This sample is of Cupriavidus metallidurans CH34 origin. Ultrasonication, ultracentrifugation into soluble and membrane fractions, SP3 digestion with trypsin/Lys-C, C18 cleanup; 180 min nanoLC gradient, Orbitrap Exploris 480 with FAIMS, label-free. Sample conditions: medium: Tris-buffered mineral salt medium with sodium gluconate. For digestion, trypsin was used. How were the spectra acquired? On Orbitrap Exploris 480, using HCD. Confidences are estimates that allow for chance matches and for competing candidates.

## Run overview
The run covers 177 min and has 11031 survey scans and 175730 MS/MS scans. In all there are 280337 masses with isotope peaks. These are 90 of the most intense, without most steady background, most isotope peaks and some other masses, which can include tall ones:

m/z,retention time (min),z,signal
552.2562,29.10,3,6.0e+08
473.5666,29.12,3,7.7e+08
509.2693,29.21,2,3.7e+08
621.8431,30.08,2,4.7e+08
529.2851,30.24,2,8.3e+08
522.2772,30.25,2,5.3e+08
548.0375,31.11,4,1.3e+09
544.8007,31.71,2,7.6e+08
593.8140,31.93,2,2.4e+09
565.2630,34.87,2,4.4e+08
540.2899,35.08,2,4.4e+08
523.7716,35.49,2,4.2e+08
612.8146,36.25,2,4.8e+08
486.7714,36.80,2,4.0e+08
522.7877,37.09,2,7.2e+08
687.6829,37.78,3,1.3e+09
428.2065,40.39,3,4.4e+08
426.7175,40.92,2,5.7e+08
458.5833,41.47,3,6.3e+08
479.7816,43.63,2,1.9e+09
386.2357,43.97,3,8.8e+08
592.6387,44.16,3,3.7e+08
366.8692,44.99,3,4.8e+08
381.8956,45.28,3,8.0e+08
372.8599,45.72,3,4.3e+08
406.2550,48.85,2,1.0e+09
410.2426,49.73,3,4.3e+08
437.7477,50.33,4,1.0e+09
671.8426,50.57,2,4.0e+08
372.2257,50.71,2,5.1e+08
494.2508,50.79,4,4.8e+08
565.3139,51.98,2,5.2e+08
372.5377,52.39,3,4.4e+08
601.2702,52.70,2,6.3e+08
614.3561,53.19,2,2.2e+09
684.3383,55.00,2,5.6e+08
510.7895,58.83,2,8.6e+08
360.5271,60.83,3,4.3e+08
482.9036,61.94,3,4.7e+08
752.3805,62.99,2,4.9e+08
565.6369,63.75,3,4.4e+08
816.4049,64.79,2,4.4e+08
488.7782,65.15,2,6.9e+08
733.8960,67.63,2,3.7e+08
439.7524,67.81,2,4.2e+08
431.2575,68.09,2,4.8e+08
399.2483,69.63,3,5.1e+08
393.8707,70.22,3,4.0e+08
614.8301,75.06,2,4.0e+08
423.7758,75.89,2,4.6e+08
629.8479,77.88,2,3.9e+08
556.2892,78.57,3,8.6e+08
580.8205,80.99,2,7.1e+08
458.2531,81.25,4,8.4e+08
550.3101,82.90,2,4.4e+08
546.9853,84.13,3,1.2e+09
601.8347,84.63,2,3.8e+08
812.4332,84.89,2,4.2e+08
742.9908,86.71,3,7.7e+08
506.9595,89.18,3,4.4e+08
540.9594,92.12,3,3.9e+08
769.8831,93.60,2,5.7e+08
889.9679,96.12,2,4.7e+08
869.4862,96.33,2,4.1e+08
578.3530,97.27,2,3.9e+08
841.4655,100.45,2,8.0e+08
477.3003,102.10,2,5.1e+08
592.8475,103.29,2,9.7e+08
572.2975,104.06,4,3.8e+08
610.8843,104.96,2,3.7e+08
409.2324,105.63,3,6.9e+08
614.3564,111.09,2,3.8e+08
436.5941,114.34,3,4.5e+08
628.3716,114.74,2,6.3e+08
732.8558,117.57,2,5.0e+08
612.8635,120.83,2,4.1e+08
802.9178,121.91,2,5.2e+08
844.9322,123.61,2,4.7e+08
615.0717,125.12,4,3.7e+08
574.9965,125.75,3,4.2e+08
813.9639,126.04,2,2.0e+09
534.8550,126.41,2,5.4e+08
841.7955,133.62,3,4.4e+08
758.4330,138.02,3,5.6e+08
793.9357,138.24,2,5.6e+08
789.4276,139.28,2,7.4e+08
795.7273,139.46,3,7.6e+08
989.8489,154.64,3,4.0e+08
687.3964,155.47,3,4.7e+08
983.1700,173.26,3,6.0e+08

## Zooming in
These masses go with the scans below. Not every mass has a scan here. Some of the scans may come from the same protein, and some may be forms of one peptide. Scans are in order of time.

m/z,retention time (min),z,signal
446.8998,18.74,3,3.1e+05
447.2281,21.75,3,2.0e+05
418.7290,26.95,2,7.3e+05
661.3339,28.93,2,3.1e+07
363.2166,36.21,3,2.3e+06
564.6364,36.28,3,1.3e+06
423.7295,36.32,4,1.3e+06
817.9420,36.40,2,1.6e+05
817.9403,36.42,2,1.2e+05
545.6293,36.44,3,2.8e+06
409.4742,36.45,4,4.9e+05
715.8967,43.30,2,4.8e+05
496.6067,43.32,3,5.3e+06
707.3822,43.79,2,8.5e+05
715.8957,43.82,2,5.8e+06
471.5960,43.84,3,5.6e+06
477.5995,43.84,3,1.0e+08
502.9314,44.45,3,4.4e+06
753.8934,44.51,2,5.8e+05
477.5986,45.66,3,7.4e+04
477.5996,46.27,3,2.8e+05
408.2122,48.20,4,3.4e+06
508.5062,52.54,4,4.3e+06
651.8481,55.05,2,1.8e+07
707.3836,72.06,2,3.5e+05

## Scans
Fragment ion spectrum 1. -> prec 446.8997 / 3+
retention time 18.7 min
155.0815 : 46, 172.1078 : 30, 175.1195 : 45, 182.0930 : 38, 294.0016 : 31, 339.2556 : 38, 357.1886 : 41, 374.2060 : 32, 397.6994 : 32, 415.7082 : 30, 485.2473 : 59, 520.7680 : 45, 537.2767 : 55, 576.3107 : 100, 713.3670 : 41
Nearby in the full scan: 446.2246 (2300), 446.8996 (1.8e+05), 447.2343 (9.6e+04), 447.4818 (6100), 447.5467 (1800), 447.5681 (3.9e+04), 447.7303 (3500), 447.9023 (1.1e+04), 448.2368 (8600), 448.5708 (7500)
Peaks accounted for: a2 (172.1078), y1 (175.1195), b2-18 (182.0930), y6^2+ (357.1886), y9^2+ (485.2473), y10^2+ (520.7680), b6-18 (537.2767), y5 (576.3107), y6 (713.3670)
Sequences that fit:
1) QAVAANAHNSSLR: fairly high

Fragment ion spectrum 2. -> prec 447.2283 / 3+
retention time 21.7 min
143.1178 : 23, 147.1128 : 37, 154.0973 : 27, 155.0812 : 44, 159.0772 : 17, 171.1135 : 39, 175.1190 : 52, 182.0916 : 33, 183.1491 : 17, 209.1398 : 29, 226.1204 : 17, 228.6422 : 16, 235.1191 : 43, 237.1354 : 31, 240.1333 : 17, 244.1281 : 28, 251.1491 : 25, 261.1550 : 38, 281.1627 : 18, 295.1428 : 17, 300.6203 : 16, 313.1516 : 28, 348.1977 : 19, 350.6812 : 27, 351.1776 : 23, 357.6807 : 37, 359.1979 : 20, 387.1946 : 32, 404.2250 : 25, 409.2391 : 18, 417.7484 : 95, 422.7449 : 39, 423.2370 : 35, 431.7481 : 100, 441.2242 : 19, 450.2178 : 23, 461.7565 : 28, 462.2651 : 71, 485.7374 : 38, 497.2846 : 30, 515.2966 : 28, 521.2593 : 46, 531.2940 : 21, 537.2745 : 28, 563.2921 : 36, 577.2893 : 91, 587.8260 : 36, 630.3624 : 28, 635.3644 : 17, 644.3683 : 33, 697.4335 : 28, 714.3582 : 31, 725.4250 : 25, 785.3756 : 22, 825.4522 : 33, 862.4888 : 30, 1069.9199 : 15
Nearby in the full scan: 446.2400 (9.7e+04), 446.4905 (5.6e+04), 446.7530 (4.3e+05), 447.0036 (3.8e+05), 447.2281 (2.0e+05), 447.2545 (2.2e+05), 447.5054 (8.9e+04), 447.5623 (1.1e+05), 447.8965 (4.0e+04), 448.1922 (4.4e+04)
Relative to scan 1, the neutral mass is about 0.99 Da heavier. The peaks in common include that scan's y1. Shifted by that mass, divided by the ion's charge: scan 1's y5 to 577.2893, y6 to 714.3582, y6^2+ to 357.6807, y9^2+ to 485.7374, y10^2+ to 521.2593.
Peaks accounted for: y1 (175.1190), b2-18 (182.0916), b3-18 (281.1627), y6^2+ (357.6807), b5-18 (423.2370), precursor-18^3+ (441.2242), y8^2+ (450.2178), y4 (462.2651), y9^2+ (485.7374), y10^2+ (521.2593), b6-18 (537.2745), y5 (577.2893), y6 (714.3582), y7 (785.3756)
Sequences that fit:
1) QAVAANAHN[Deamidated]SSLR: high

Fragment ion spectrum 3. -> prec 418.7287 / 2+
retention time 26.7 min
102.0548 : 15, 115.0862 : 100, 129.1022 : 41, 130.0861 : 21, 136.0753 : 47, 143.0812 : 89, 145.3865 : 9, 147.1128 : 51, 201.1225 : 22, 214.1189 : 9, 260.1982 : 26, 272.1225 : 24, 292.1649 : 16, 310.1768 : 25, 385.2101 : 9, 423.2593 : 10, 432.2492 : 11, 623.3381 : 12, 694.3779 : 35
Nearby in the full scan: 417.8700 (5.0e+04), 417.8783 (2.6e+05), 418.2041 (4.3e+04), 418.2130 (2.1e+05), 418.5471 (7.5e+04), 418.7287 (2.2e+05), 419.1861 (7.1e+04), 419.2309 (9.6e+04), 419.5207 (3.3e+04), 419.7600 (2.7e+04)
Peaks accounted for: Imm-E (102.0548), a2 (115.0862), y1-18 (129.1022), y1-17 (130.0861), Imm-Y (136.0753), b2 (143.0812), y1 (147.1128), b3 (214.1189), internal AAE (272.1225), y2-18 (292.1649), y2 (310.1768), internal AAEI (385.2101), y3 (423.2593), y5 (623.3381), y6 (694.3779)
Sequences that fit:
1) AAAAEIYK: high

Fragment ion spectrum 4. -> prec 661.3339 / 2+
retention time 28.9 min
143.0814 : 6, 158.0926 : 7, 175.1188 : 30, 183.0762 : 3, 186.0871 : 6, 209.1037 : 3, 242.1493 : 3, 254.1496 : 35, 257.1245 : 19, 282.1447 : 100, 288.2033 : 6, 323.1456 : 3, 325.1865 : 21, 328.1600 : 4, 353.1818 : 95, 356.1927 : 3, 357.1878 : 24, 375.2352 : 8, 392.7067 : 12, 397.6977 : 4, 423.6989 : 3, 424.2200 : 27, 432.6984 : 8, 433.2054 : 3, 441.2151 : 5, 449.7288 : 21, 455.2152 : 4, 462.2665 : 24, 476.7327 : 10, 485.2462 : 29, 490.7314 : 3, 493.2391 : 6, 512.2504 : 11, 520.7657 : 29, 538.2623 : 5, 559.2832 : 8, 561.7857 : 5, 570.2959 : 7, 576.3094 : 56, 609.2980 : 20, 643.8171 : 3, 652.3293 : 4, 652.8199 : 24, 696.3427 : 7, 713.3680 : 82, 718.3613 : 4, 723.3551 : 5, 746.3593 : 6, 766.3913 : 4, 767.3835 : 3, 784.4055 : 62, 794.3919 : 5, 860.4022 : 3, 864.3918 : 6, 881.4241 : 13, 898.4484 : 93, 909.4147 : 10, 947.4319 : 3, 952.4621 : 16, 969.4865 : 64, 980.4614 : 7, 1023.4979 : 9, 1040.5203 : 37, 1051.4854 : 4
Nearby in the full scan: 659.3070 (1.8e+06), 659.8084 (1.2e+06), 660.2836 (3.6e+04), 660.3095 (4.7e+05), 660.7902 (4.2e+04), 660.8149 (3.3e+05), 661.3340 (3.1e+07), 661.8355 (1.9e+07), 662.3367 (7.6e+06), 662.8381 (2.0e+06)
Against scan 1, the neutral mass is about 17.02 Da lighter. Shared peaks include scan 1's y1, y5, y6, y6^2+, y9^2+ and y10^2+.
Peaks accounted for: internal AA (143.0814), y1-17 (158.0926), y1 (175.1188), b2 (183.0762), internal AN (186.0871), internal AH (209.1037), internal AVA (242.1493), a3 (254.1496), internal AAN (257.1245), b3 (282.1447), y2 (288.2033), internal NAH (323.1456), a4 (325.1865), internal AANA (328.1600), b4 (353.1818), internal VAAN (356.1927), y6^2+ (357.1878), y3 (375.2352), y7^2+ (392.7067), b5 (424.2200), y8-17^2+ (441.2151), y8^2+ (449.7288), y4 (462.2665), y9-17^2+ (476.7327), y9^2+ (485.2462), y10-17^2+ (512.2504), y10^2+ (520.7657), b6 (538.2623), y5-17 (559.2832), y11-17^2+ (561.7857), y11^2+ (570.2959), y5 (576.3094), b7 (609.2980), precursor-18^2+ (652.3293), precursor-17^2+ (652.8199), y6-17 (696.3427), y6 (713.3680), a8 (718.3613), b8 (746.3593), y7-18 (766.3913), y7-17 (767.3835), y7 (784.4055), b9 (860.4022), y8-17 (881.4241), y8 (898.4484), b10 (947.4319), y9-17 (952.4621), y9 (969.4865), y10-17 (1023.4979), y10 (1040.5203)
Sequences that fit:
1) [Gln->pyro-Glu]-QAVAANAHNSSLR: high

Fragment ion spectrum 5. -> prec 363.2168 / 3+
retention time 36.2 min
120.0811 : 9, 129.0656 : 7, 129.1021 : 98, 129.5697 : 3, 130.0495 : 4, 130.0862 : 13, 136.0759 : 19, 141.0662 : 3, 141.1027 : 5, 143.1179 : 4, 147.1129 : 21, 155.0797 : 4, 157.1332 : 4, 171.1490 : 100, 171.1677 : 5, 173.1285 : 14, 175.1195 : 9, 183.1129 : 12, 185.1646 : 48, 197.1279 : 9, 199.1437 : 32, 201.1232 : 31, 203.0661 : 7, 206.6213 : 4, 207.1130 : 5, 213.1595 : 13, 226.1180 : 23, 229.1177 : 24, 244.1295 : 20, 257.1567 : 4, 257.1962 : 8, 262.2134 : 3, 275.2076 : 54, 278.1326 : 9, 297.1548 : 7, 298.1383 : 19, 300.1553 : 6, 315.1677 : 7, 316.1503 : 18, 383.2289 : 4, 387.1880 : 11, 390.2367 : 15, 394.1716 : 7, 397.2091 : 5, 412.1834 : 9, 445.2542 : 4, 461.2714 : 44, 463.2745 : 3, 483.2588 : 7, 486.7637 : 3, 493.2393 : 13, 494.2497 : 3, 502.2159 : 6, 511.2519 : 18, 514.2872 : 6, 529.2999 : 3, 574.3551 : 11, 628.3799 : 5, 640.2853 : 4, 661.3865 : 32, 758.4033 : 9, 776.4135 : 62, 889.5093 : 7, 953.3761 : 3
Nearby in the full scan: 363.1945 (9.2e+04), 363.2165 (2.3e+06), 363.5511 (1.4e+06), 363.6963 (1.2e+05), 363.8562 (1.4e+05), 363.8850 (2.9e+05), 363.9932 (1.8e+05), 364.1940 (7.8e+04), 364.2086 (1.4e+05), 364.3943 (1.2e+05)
Peaks accounted for: y1-18 (129.1021), y1-17 (130.0862), y1 (147.1129), a2 (171.1490), internal SI-28 (173.1285), internal SI-18 (183.1129), internal VI-28 (185.1646), b2 (199.1437), internal SI (201.1232), internal DS (203.0661), internal VI (213.1595), internal ID (229.1177), internal DK (244.1295), y2-18 (257.1962), y2 (275.2076), internal IDS-18 (298.1383), internal IAD (300.1553), internal ADK (315.1677), internal IDS (316.1503), internal DSIA (387.1880), y3 (390.2367), y8^2+ (445.2542), y4 (461.2714), b5 (514.2872), y5 (574.3551), y6 (661.3865), y7-18 (758.4033), y7 (776.4135)
Sequences that fit:
1) VVIDSIADKK: high

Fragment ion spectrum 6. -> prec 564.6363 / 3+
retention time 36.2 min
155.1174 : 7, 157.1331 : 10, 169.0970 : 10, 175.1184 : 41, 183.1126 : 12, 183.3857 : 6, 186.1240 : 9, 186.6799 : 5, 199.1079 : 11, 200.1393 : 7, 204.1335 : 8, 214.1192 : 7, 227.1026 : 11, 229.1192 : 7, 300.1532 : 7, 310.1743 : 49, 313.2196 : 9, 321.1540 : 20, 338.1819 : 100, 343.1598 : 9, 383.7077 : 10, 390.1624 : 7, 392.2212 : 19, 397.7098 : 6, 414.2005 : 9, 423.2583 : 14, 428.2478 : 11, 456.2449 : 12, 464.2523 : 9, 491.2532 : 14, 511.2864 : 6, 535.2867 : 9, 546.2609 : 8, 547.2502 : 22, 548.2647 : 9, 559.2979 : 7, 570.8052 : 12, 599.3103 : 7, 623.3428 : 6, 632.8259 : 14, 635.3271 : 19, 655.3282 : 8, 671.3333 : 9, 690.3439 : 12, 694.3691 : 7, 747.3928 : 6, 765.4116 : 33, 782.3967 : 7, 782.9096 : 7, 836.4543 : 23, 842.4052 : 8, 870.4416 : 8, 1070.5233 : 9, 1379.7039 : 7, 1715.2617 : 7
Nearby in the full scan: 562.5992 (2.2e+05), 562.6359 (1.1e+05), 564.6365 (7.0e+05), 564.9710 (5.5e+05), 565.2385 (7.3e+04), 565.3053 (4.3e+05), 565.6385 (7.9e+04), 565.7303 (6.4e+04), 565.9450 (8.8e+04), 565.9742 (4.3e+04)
Against scan 3, the neutral mass is about 855.44 Da heavier. Shared peaks include that scan's y2, y3, y5 and y6.
Peaks accounted for: b2-17 (183.1126), b2 (200.1393), internal AAA (214.1192), internal ID (229.1192), internal AID (300.1532), y2 (310.1743), b3 (313.2196), internal AAAE (343.1598), y3 (423.2583), b4 (428.2478), b9^2+ (464.2523), b10-17^2+ (491.2532), y9^2+ (511.2864), b11^2+ (535.2867), b12^2+ (570.8052), y5 (623.3428), y12^2+ (632.8259), b13^2+ (635.3271), b7 (671.3333), y13^2+ (690.3439), y6 (694.3691), y7-18 (747.3928), y7 (765.4116), y15^2+ (782.3967), y8 (836.4543), y13 (1379.7039)
Sequences that fit:
1) KAIDAGDK[Carbamidomethyl]AAAAEIYK: fairly high

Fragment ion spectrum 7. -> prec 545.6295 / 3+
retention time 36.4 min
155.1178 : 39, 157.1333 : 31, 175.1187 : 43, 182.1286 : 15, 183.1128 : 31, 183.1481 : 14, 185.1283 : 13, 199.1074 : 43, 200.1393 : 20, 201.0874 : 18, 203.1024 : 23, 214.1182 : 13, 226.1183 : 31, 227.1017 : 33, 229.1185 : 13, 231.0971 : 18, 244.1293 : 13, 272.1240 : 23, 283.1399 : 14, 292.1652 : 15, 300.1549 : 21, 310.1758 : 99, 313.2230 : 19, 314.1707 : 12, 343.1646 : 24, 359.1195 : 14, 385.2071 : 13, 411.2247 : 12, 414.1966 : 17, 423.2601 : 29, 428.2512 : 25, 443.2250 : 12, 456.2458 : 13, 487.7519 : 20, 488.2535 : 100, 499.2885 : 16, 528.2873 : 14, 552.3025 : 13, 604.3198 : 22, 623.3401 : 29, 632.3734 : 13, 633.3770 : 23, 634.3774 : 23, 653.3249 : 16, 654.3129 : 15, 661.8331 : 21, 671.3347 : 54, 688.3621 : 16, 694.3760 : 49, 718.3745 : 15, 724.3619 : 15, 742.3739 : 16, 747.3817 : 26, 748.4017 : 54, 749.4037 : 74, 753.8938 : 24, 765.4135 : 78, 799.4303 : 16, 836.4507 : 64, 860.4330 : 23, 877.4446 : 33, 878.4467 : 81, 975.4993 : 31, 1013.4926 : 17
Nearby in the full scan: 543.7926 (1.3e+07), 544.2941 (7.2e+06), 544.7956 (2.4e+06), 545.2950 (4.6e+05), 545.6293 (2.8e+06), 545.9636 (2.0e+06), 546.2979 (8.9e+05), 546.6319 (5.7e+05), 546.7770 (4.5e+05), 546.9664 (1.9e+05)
Against scan 6, the neutral mass is about 57.02 Da lighter. Recurring here: scan 6's b4, b7, y2, y3, y5, y6, y7 and y8. Moved by the same mass, divided by the ion's charge: that scan's y12^2+ to 604.3198, y13^2+ to 661.8331, y15^2+ to 753.8938.
Peaks accounted for: internal AI-28 (157.1333), b2-18 (182.1286), b2-17 (183.1128), internal AI (185.1283), b2 (200.1393), internal AE (201.0874), internal AAA (214.1182), internal ID (229.1185), internal DK (244.1293), internal AAE (272.1240), y2-18 (292.1652), internal AID (300.1549), y2 (310.1758), b3 (313.2230), internal AEI (314.1707), internal DAGD (359.1195), internal AAEI (385.2071), b4-17 (411.2247), y3 (423.2601), b4 (428.2512), b5 (499.2885), y4 (552.3025), y12^2+ (604.3198), y5 (623.3401), b7-18 (653.3249), b7-17 (654.3129), y13^2+ (661.8331), b7 (671.3347), y6 (694.3760), y14^2+ (718.3745), y15^2+ (753.8938), y7 (765.4135), b8 (799.4303), y8 (836.4507)
Sequences that fit:
1) KAIDAGDKAAAAEIYK: high

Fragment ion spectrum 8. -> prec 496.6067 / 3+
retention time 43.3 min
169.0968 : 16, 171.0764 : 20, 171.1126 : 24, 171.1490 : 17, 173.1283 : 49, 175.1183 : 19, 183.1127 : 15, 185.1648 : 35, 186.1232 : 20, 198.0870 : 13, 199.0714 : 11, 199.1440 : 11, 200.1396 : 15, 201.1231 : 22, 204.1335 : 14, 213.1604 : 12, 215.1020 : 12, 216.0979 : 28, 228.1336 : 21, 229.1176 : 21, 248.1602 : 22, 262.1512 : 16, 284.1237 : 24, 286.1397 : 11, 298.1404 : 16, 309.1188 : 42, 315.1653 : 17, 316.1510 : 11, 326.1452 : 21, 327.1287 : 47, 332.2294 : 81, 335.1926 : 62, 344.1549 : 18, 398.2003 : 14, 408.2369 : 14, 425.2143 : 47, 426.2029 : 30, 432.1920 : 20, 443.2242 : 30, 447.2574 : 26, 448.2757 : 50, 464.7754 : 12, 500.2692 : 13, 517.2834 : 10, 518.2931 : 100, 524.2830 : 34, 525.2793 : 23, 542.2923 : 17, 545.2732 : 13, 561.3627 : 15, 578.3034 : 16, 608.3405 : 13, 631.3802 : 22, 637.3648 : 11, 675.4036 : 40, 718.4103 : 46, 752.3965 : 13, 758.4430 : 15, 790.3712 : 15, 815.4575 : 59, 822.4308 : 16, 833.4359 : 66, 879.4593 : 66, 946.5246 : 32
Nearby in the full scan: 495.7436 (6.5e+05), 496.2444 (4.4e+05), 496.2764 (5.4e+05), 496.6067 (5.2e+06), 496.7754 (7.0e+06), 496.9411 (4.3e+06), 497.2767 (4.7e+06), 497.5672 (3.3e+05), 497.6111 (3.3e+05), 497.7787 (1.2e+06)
Peaks accounted for: internal VV-28 (171.1490), internal SI-28 (173.1283), internal SI-18 (183.1127), internal VI-28 (185.1648), y1-18 (186.1232), b2-18 (198.0870), b2-17 (199.0714), internal VV (199.1440), internal QV-28 (200.1396), internal SI (201.1231), y1 (204.1335), internal VI (213.1604), b2 (216.0979), internal QV (228.1336), internal ID (229.1176), internal IDS-18 (298.1404), internal SQV (315.1653), internal IDS (316.1510), b3-18 (326.1452), b3-17 (327.1287), y2 (332.2294), b3 (344.1549), b4-18 (425.2143), b4-17 (426.2029), b4 (443.2242), y3 (447.2574), y4 (518.2931), b5-18 (524.2830), b5 (542.2923), y5 (631.3802), b6-18 (637.3648), y6 (718.4103), b7-18 (752.3965), y7 (833.4359), y8 (946.5246)
Sequences that fit:
1) QSQVVIDSIADKK[Carbamidomethyl]: low
2) QSQVVIDSIADK[Carbamidomethyl]K: very low
These differ only in where the modification sits.

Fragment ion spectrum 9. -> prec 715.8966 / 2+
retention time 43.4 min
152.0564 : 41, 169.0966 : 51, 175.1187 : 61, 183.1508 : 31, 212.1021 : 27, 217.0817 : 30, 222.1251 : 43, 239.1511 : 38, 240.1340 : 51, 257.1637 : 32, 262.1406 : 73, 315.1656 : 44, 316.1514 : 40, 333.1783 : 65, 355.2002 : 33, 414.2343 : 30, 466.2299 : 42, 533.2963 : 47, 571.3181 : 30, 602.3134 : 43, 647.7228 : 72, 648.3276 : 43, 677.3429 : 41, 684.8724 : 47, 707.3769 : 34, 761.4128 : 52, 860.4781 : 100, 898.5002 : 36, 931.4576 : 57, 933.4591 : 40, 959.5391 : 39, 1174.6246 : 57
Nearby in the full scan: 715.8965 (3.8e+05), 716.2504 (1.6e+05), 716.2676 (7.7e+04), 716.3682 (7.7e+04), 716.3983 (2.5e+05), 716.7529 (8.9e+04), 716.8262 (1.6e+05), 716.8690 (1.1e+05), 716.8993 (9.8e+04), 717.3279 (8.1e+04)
Peaks accounted for: b2-18 (239.1511), b2-17 (240.1340), b2 (257.1637), y2 (262.1406), y3-18 (315.1656), y3-17 (316.1514), y3 (333.1783), internal SQVV (414.2343), y5 (533.2963), b5 (571.3181), y6 (648.3276), precursor-17^2+ (707.3769), y7 (761.4128), y8 (860.4781), b8 (898.5002), y9 (959.5391), y11 (1174.6246)
Sequences that fit:
1) KQSQVVIDSIADK: high

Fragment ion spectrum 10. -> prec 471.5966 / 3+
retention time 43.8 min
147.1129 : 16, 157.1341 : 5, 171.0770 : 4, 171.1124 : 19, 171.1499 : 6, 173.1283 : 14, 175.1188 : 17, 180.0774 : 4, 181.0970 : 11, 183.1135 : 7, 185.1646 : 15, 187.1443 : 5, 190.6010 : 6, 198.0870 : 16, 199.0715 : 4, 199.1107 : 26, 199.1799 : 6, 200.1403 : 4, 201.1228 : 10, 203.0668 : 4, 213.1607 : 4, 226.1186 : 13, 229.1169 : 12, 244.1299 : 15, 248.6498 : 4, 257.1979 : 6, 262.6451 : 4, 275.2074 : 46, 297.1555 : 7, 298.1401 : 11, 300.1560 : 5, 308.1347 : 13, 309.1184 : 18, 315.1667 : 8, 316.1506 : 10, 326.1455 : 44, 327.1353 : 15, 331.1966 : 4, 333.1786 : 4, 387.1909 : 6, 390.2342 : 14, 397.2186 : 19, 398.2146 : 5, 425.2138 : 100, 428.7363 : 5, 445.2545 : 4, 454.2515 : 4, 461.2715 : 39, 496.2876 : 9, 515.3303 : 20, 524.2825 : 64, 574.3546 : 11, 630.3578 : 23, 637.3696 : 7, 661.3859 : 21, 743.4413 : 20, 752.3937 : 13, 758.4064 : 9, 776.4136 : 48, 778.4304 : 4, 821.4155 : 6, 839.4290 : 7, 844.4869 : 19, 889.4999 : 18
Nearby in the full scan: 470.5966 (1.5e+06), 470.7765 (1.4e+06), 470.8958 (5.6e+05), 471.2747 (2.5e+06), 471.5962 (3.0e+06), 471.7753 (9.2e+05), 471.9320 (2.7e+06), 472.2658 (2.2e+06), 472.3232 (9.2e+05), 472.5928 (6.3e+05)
Compared with scan 5, the neutral mass is about 325.14 Da heavier. The peaks in common include that scan's y1, y2, y3, y4, y5, y6, y7 and y8^2+. Moved by the same mass: that scan's b2 to 524.2825 (b5 here), b5 to 839.4290 (b8 here).
Peaks accounted for: y1 (147.1129), internal SI-28 (173.1283), b2-18 (180.0774), internal SI-18 (183.1135), internal VI-28 (185.1646), b2 (198.0870), internal SI (201.1228), internal DS (203.0668), internal VI (213.1607), internal ID (229.1169), internal DK (244.1299), y2-18 (257.1979), y2 (275.2074), internal S[Dehydrated]QV (297.1555), internal IDS-18 (298.1401), internal IAD (300.1560), b3-18 (308.1347), b3-17 (309.1184), internal ADK (315.1667), internal IDS (316.1506), b3 (326.1455), y6^2+ (331.1966), y3 (390.2342), a4 (397.2186), b4 (425.2138), y8^2+ (445.2545), y4 (461.2715), a5 (496.2876), b5 (524.2825), y5 (574.3546), b6 (637.3696), y6 (661.3859), b7 (752.3937), y7-18 (758.4064), y7 (776.4136), b8-18 (821.4155), b8 (839.4290), y8 (889.4999)
Sequences that fit:
1) QS[Dehydrated]QVVIDSIADKK: fairly high

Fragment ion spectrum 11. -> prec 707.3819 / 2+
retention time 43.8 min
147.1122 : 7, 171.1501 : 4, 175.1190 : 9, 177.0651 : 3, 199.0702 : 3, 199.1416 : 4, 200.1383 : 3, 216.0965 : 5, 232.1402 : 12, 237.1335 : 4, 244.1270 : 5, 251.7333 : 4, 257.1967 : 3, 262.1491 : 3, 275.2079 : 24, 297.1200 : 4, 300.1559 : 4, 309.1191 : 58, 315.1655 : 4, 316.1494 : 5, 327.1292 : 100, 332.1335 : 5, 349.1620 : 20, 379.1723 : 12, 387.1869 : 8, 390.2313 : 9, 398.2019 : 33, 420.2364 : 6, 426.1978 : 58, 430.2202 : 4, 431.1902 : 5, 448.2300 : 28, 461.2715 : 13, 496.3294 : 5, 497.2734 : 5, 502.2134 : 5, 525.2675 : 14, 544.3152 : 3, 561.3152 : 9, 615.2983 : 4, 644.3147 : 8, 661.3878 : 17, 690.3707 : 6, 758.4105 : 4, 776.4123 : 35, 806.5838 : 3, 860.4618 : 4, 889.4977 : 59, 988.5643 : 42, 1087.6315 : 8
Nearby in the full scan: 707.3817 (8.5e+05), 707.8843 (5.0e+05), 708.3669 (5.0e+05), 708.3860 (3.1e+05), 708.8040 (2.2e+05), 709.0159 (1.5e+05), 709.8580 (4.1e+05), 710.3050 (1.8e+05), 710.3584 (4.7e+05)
Against scan 10, the neutral mass is about 0.98 Da heavier. Recurring here: that scan's y1, y2, y3, y4, y6, y7 and y8. Moved by the same mass: scan 10's b2 to 199.0702, b3 to 327.1292, b4 to 426.1978, b5 to 525.2675.
Peaks accounted for: y1 (147.1122), internal VV-28 (171.1501), b2 (199.0702), internal VV (199.1416), internal SQ (216.0965), internal DK (244.1270), y2-18 (257.1967), y2 (275.2079), internal IAD (300.1559), b3-18 (309.1191), internal SQV (315.1655), internal IDS (316.1494), b3 (327.1292), internal DSIA (387.1869), y3 (390.2313), a4 (398.2019), b4 (426.1978), y4 (461.2715), a5 (497.2734), b5 (525.2675), y10^2+ (544.3152), y6 (661.3878), y7-18 (758.4105), y7 (776.4123), y8 (889.4977), y9 (988.5643), y10 (1087.6315)
Sequences that fit:
1) [Gln->pyro-Glu]-QSQVVIDSIADKK: high

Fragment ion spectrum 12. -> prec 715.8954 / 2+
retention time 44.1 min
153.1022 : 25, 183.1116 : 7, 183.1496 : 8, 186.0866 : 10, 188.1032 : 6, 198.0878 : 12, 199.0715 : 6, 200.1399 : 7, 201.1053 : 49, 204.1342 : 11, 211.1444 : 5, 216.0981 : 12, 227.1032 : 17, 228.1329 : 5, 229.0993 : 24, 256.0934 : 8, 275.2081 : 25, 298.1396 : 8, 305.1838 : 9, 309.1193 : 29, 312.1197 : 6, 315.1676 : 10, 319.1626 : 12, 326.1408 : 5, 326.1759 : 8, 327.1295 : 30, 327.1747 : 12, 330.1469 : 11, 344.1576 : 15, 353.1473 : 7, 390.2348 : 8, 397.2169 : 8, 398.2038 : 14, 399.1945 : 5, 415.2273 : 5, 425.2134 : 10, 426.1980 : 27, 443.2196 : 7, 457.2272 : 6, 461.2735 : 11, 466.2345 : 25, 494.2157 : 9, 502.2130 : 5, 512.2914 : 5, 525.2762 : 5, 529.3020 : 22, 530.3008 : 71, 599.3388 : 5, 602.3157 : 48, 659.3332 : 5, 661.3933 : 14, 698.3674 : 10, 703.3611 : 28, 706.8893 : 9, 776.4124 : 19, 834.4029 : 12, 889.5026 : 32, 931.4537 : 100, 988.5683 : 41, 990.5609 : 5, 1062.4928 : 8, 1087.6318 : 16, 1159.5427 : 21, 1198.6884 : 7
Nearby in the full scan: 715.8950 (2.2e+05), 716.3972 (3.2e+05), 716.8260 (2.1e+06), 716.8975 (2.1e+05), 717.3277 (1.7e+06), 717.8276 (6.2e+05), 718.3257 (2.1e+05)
Relative to scan 11, the neutral mass is about 17.03 Da heavier. The peaks in common include scan 11's y2, y3, y4, y6, y7, y8, y9 and y10. Moved by the same mass: that scan's b2 to 216.0981, b3 to 344.1576, b4 to 443.2196.
Peaks accounted for: a2 (188.1032), b2-18 (198.0878), b2-17 (199.0715), b2 (216.0981), y2 (275.2081), internal SQV (315.1676), b3-18 (326.1408), b3-17 (327.1295), b3 (344.1576), y3 (390.2348), a4 (415.2273), b4-18 (425.2134), b4-17 (426.1980), b4 (443.2196), y4 (461.2735), b5-17 (525.2762), y11-18^2+ (599.3388), y6 (661.3933), precursor-18^2+ (706.8893), y7 (776.4124), y8 (889.5026), y9 (988.5683), y10 (1087.6318), y11-17 (1198.6884)
Sequences that fit:
1) QSQVVIDSIADKK: high
Probably mixed in: GSEPMPMTPAETGK (2+), giving y2 (204.1342), y3 (305.1838), y6 (602.3157), y7 (703.3611), y8 (834.4029), y9 (931.4537), y10 (1062.4928), y11 (1159.5427)

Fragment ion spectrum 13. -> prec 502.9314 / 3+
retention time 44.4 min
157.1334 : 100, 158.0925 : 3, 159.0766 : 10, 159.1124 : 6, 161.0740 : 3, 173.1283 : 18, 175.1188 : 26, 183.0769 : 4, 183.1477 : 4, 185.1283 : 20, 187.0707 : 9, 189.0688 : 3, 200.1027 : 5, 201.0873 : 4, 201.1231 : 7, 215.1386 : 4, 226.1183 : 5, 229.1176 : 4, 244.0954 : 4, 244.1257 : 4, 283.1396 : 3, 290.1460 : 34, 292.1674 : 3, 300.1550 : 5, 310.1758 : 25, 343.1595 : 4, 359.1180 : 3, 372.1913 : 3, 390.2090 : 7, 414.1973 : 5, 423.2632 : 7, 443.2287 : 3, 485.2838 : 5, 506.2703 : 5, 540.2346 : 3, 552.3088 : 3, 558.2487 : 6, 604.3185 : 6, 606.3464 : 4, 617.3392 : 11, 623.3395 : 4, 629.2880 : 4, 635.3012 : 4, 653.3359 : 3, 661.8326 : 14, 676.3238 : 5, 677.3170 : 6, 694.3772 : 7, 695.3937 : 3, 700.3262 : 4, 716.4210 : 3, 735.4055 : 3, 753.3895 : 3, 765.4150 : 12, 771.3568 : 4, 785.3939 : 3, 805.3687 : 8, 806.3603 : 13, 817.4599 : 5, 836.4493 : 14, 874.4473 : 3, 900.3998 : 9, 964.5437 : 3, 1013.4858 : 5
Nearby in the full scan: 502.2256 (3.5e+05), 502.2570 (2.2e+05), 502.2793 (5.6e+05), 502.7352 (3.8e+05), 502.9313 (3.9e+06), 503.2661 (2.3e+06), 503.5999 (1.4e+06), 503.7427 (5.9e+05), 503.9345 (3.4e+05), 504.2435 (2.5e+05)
Compared with scan 7, the neutral mass is about 128.09 Da lighter. Recurring here: that scan's y2, y3, y5, y6, y7, y8, y12^2+ and y13^2+. Moved by the same mass: scan 7's b3 to 185.1283 (b2 here), b4 to 300.1550 (b3 here).
Peaks accounted for: a2 (157.1334), internal DA-28 (159.0766), internal AE-18 (183.0769), b2 (185.1283), internal DA (187.0707), internal AE (201.0873), internal ID-28 (201.1231), internal ID (229.1176), y2-18 (292.1674), b3 (300.1550), y2 (310.1758), internal AAAE (343.1595), internal DAGD (359.1180), y3 (423.2632), y12^2+ (604.3185), y5 (623.3395), y13^2+ (661.8326), y6 (694.3772), y7 (765.4150), y8 (836.4493), y9 (964.5437)
Sequences that fit:
1) AIDAGDKAAAAEIYK: high

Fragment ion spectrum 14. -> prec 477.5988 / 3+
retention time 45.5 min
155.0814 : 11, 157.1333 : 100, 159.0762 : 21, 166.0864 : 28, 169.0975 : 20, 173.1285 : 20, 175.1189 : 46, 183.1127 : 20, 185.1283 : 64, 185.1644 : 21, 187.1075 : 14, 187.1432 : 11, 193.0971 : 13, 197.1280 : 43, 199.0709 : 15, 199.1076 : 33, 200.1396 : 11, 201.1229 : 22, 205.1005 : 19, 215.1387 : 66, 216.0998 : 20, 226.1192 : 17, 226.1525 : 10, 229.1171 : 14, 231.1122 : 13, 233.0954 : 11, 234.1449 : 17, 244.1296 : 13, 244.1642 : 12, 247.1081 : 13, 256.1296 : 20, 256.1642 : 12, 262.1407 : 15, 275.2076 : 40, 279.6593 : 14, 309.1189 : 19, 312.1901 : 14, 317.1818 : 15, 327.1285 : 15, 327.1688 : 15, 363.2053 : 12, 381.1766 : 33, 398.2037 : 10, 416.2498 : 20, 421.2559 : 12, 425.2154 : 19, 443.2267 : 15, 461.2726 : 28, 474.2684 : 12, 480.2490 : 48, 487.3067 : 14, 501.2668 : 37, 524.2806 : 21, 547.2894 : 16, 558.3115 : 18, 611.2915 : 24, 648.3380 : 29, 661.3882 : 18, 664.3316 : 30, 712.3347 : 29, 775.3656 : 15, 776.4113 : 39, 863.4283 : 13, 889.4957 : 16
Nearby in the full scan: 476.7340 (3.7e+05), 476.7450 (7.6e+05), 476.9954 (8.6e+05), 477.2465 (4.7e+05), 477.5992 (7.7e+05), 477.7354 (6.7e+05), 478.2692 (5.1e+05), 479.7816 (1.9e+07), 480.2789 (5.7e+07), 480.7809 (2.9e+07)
The same neutral mass as scan 12, at another charge. The peaks in common include scan 12's b2, b4, y2, y4, y6, y7 and y8.
Peaks accounted for: y3-17^2+ (187.1075), b2-17 (199.0709), b2 (216.0998), y2 (275.2076), b3-17 (327.1285), b4-18 (425.2154), b4 (443.2267), y4 (461.2726), b5-18 (524.2806), y6 (661.3882), y7 (776.4113), y8 (889.4957)
Sequences that fit:
1) QSQVVIDSIADKK: high

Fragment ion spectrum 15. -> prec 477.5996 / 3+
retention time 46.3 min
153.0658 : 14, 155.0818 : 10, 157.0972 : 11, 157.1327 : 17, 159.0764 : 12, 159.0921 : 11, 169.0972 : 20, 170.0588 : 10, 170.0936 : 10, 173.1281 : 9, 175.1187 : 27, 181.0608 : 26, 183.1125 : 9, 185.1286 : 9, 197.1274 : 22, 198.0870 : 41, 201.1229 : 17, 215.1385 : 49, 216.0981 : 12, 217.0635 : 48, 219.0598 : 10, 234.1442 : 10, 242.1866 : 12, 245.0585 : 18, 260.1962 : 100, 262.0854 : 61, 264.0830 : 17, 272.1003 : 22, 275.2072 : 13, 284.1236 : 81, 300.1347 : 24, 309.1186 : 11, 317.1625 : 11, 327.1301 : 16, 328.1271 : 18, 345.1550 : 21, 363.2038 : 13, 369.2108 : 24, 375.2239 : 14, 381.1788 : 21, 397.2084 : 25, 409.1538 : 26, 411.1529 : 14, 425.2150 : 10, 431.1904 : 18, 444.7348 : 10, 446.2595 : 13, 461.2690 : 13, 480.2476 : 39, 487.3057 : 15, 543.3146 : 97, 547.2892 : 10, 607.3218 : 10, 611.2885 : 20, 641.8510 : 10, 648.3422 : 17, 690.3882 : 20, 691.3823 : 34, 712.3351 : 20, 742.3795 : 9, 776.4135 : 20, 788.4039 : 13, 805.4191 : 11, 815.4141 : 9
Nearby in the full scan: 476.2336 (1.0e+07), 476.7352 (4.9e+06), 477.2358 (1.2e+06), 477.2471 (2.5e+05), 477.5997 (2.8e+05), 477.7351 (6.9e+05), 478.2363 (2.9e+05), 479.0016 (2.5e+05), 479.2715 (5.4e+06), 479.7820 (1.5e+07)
Same neutral mass as scan 12, in a different charge state, but 2 min later. Shared peaks include that scan's b2, y2, y4 and y7.
Peaks accounted for: b2-18 (198.0870), b2 (216.0981), y2 (275.2072), b3-17 (327.1301), b4-18 (425.2150), y4 (461.2690), y7 (776.4135)
Sequences that fit:
1) QSQVVIDSIADKK: fairly high
Probably mixed in: ELTMVM[Oxidation]SK (2+), giving y2 (234.1442), y3 (381.1788), y4 (480.2476), y5 (611.2885), y6 (712.3351)

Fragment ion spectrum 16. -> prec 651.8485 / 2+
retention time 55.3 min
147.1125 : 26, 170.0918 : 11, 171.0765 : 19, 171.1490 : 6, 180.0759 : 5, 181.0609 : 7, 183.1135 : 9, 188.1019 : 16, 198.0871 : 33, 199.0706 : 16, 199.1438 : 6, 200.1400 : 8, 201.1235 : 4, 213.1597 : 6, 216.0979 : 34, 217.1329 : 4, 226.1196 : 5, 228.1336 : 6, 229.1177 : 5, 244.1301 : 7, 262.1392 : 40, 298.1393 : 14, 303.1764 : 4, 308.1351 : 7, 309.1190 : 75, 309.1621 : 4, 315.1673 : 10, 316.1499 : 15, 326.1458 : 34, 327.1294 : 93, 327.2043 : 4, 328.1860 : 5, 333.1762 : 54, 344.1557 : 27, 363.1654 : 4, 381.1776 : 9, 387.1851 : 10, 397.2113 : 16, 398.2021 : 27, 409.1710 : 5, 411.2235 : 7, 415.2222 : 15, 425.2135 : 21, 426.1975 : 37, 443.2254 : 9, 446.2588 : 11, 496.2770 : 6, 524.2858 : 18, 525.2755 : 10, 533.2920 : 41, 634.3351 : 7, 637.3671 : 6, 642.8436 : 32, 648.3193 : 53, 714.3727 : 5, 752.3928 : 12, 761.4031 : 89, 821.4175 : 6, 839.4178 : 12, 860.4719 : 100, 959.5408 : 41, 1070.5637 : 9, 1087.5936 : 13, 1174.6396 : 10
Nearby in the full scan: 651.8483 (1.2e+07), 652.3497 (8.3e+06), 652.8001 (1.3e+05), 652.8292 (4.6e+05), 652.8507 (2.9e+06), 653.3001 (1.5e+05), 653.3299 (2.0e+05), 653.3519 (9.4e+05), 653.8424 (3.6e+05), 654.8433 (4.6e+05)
Against scan 14, this peptide measures about 128.09 Da lighter. Recurring here: that scan's b2 and b4. Shifted by that mass: that scan's y2 to 147.1125 (y1 here), y4 to 333.1762 (y3 here), y6 to 533.2920 (y5 here), y7 to 648.3193 (y6 here), y8 to 761.4031 (y7 here).
Peaks accounted for: y1 (147.1125), internal VV-28 (171.1490), internal SI-18 (183.1135), a2 (188.1019), b2-18 (198.0871), b2-17 (199.0706), internal VV (199.1438), internal QV-28 (200.1400), internal SI (201.1235), internal VI (213.1597), b2 (216.0979), internal QV (228.1336), internal ID (229.1177), y2-18 (244.1301), y2 (262.1392), y3-18 (315.1673), y3-17 (316.1499), b3-18 (326.1458), b3-17 (327.1294), internal QVV (327.2043), internal VID (328.1860), y3 (333.1762), b3 (344.1557), internal DSIA (387.1851), b4-18 (425.2135), b4-17 (426.1975), b4 (443.2254), y4 (446.2588), b5-18 (524.2858), y5 (533.2920), b6-18 (637.3671), precursor-18^2+ (642.8436), y6 (648.3193), b7-18 (752.3928), y7 (761.4031), b8-18 (839.4178), y8 (860.4719), y9 (959.5408), y10-17 (1070.5637), y10 (1087.5936), y11 (1174.6396)
Sequences that fit:
1) QSQVVIDSIADK: high

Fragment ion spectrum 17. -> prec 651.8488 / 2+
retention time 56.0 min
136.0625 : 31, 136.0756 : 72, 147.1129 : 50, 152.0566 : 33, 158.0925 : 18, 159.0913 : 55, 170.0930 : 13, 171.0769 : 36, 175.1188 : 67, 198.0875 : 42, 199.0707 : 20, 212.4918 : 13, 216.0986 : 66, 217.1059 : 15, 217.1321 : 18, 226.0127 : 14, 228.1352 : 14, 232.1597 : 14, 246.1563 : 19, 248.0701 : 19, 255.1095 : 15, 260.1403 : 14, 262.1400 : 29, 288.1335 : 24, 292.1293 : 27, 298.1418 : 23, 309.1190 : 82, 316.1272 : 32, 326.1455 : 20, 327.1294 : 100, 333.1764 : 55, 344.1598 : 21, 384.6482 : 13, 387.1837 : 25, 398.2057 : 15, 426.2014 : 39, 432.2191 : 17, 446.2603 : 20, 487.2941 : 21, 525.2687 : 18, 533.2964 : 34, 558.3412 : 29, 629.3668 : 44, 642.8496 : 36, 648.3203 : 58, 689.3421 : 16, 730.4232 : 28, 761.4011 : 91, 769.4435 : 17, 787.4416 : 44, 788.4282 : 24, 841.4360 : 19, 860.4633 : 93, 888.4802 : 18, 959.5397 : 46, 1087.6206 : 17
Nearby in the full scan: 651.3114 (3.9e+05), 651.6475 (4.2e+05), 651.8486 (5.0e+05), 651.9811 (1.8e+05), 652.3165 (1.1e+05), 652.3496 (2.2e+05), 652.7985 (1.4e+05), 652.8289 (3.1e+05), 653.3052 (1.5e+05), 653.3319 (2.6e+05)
Same precursor as scan 16. Recurring here: that scan's y2, y3, y4, y5, y6, y7, y8 and y9.
Peaks accounted for: y1 (147.1129), b2-18 (198.0875), b2-17 (199.0707), b2 (216.0986), internal QV (228.1352), y2 (262.1400), b3-18 (326.1455), b3-17 (327.1294), y3 (333.1764), b3 (344.1598), b4-17 (426.2014), y4 (446.2603), b5-17 (525.2687), y5 (533.2964), precursor-18^2+ (642.8496), y6 (648.3203), y7 (761.4011), y8 (860.4633), y9 (959.5397)
Sequences that fit:
1) QSQVVIDSIADK: high

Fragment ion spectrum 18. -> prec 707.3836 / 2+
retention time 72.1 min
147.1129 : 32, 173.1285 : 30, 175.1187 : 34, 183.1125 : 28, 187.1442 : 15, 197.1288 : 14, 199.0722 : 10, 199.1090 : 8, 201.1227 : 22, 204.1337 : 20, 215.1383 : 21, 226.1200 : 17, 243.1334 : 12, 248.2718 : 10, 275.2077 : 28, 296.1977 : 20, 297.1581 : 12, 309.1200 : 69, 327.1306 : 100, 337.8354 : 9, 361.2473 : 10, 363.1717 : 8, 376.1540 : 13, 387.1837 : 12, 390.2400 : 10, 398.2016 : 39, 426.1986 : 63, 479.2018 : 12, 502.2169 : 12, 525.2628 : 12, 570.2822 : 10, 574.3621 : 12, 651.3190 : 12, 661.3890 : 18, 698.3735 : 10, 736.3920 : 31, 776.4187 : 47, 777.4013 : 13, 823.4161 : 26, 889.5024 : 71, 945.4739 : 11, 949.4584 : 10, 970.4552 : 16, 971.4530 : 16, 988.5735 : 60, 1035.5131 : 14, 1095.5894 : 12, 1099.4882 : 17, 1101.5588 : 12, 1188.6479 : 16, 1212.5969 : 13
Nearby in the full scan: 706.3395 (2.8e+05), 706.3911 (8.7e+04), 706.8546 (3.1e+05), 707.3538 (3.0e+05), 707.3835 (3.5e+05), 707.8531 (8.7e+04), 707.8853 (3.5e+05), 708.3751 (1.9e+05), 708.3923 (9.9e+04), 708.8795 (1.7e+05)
Same precursor as scan 11, but 28 min later. Recurring here: scan 11's b5, y1, y2, y3, y6, y7, y8 and y9.
Peaks accounted for: y1 (147.1129), internal SI-28 (173.1285), internal SI-18 (183.1125), b2 (199.0722), internal SI (201.1227), y2 (275.2077), b3-18 (309.1200), b3 (327.1306), y3 (390.2400), a4 (398.2016), b4 (426.1986), b5 (525.2628), y5 (574.3621), y6 (661.3890), precursor-18^2+ (698.3735), y7 (776.4187), y8 (889.5024), y9 (988.5735)
Sequences that fit:
1) [Gln->pyro-Glu]-QSQVVIDSIADKK: high

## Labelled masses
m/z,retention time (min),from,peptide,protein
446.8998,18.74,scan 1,QAVAANAHNSSLR,rpsT
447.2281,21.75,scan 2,QAVAANAHN[Deamidated]SSLR,rpsT
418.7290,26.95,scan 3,AAAAEIYK,rpsT
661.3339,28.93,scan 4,[Gln->pyro-Glu]-QAVAANAHNSSLR,rpsT
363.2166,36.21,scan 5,VVIDSIADKK,rpsT
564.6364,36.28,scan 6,KAIDAGDK[Carbamidomethyl]AAAAEIYK,rpsT
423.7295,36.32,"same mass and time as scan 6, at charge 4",KAIDAGDK[Carbamidomethyl]AAAAEIYK,rpsT
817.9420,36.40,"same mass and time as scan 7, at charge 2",KAIDAGDKAAAAEIYK,rpsT
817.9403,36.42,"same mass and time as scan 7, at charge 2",KAIDAGDKAAAAEIYK,rpsT
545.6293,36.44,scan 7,KAIDAGDKAAAAEIYK,rpsT
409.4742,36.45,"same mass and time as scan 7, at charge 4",KAIDAGDKAAAAEIYK,rpsT
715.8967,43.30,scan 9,KQSQVVIDSIADK,rpsT
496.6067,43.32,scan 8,QSQVVIDSIADKK[Carbamidomethyl] (only a guess),"rpsT, if the peptide is right"
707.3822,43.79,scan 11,[Gln->pyro-Glu]-QSQVVIDSIADKK,rpsT
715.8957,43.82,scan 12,QSQVVIDSIADKK,rpsT
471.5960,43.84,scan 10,QS[Dehydrated]QVVIDSIADKK,rpsT
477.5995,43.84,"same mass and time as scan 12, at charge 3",QSQVVIDSIADKK,rpsT
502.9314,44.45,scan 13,AIDAGDKAAAAEIYK,rpsT
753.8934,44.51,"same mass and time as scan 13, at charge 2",AIDAGDKAAAAEIYK,rpsT
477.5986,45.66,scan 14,QSQVVIDSIADKK,rpsT
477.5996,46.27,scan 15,QSQVVIDSIADKK,rpsT
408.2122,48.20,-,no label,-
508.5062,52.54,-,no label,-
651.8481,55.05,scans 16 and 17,QSQVVIDSIADK,rpsT
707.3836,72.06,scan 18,[Gln->pyro-Glu]-QSQVVIDSIADKK,rpsT

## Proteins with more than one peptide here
- Scans 1, 2, 3, 4, 5, 6, 7, 9, 10, 11, 12, 13, 14, 15, 16, 17 and 18: 8 peptides of Small ribosomal subunit protein bS20 (rpsT, Q1LJ99). These scans cover residues 13-25 and 37-65 of its 88 residues. Scan 8 may belong here too.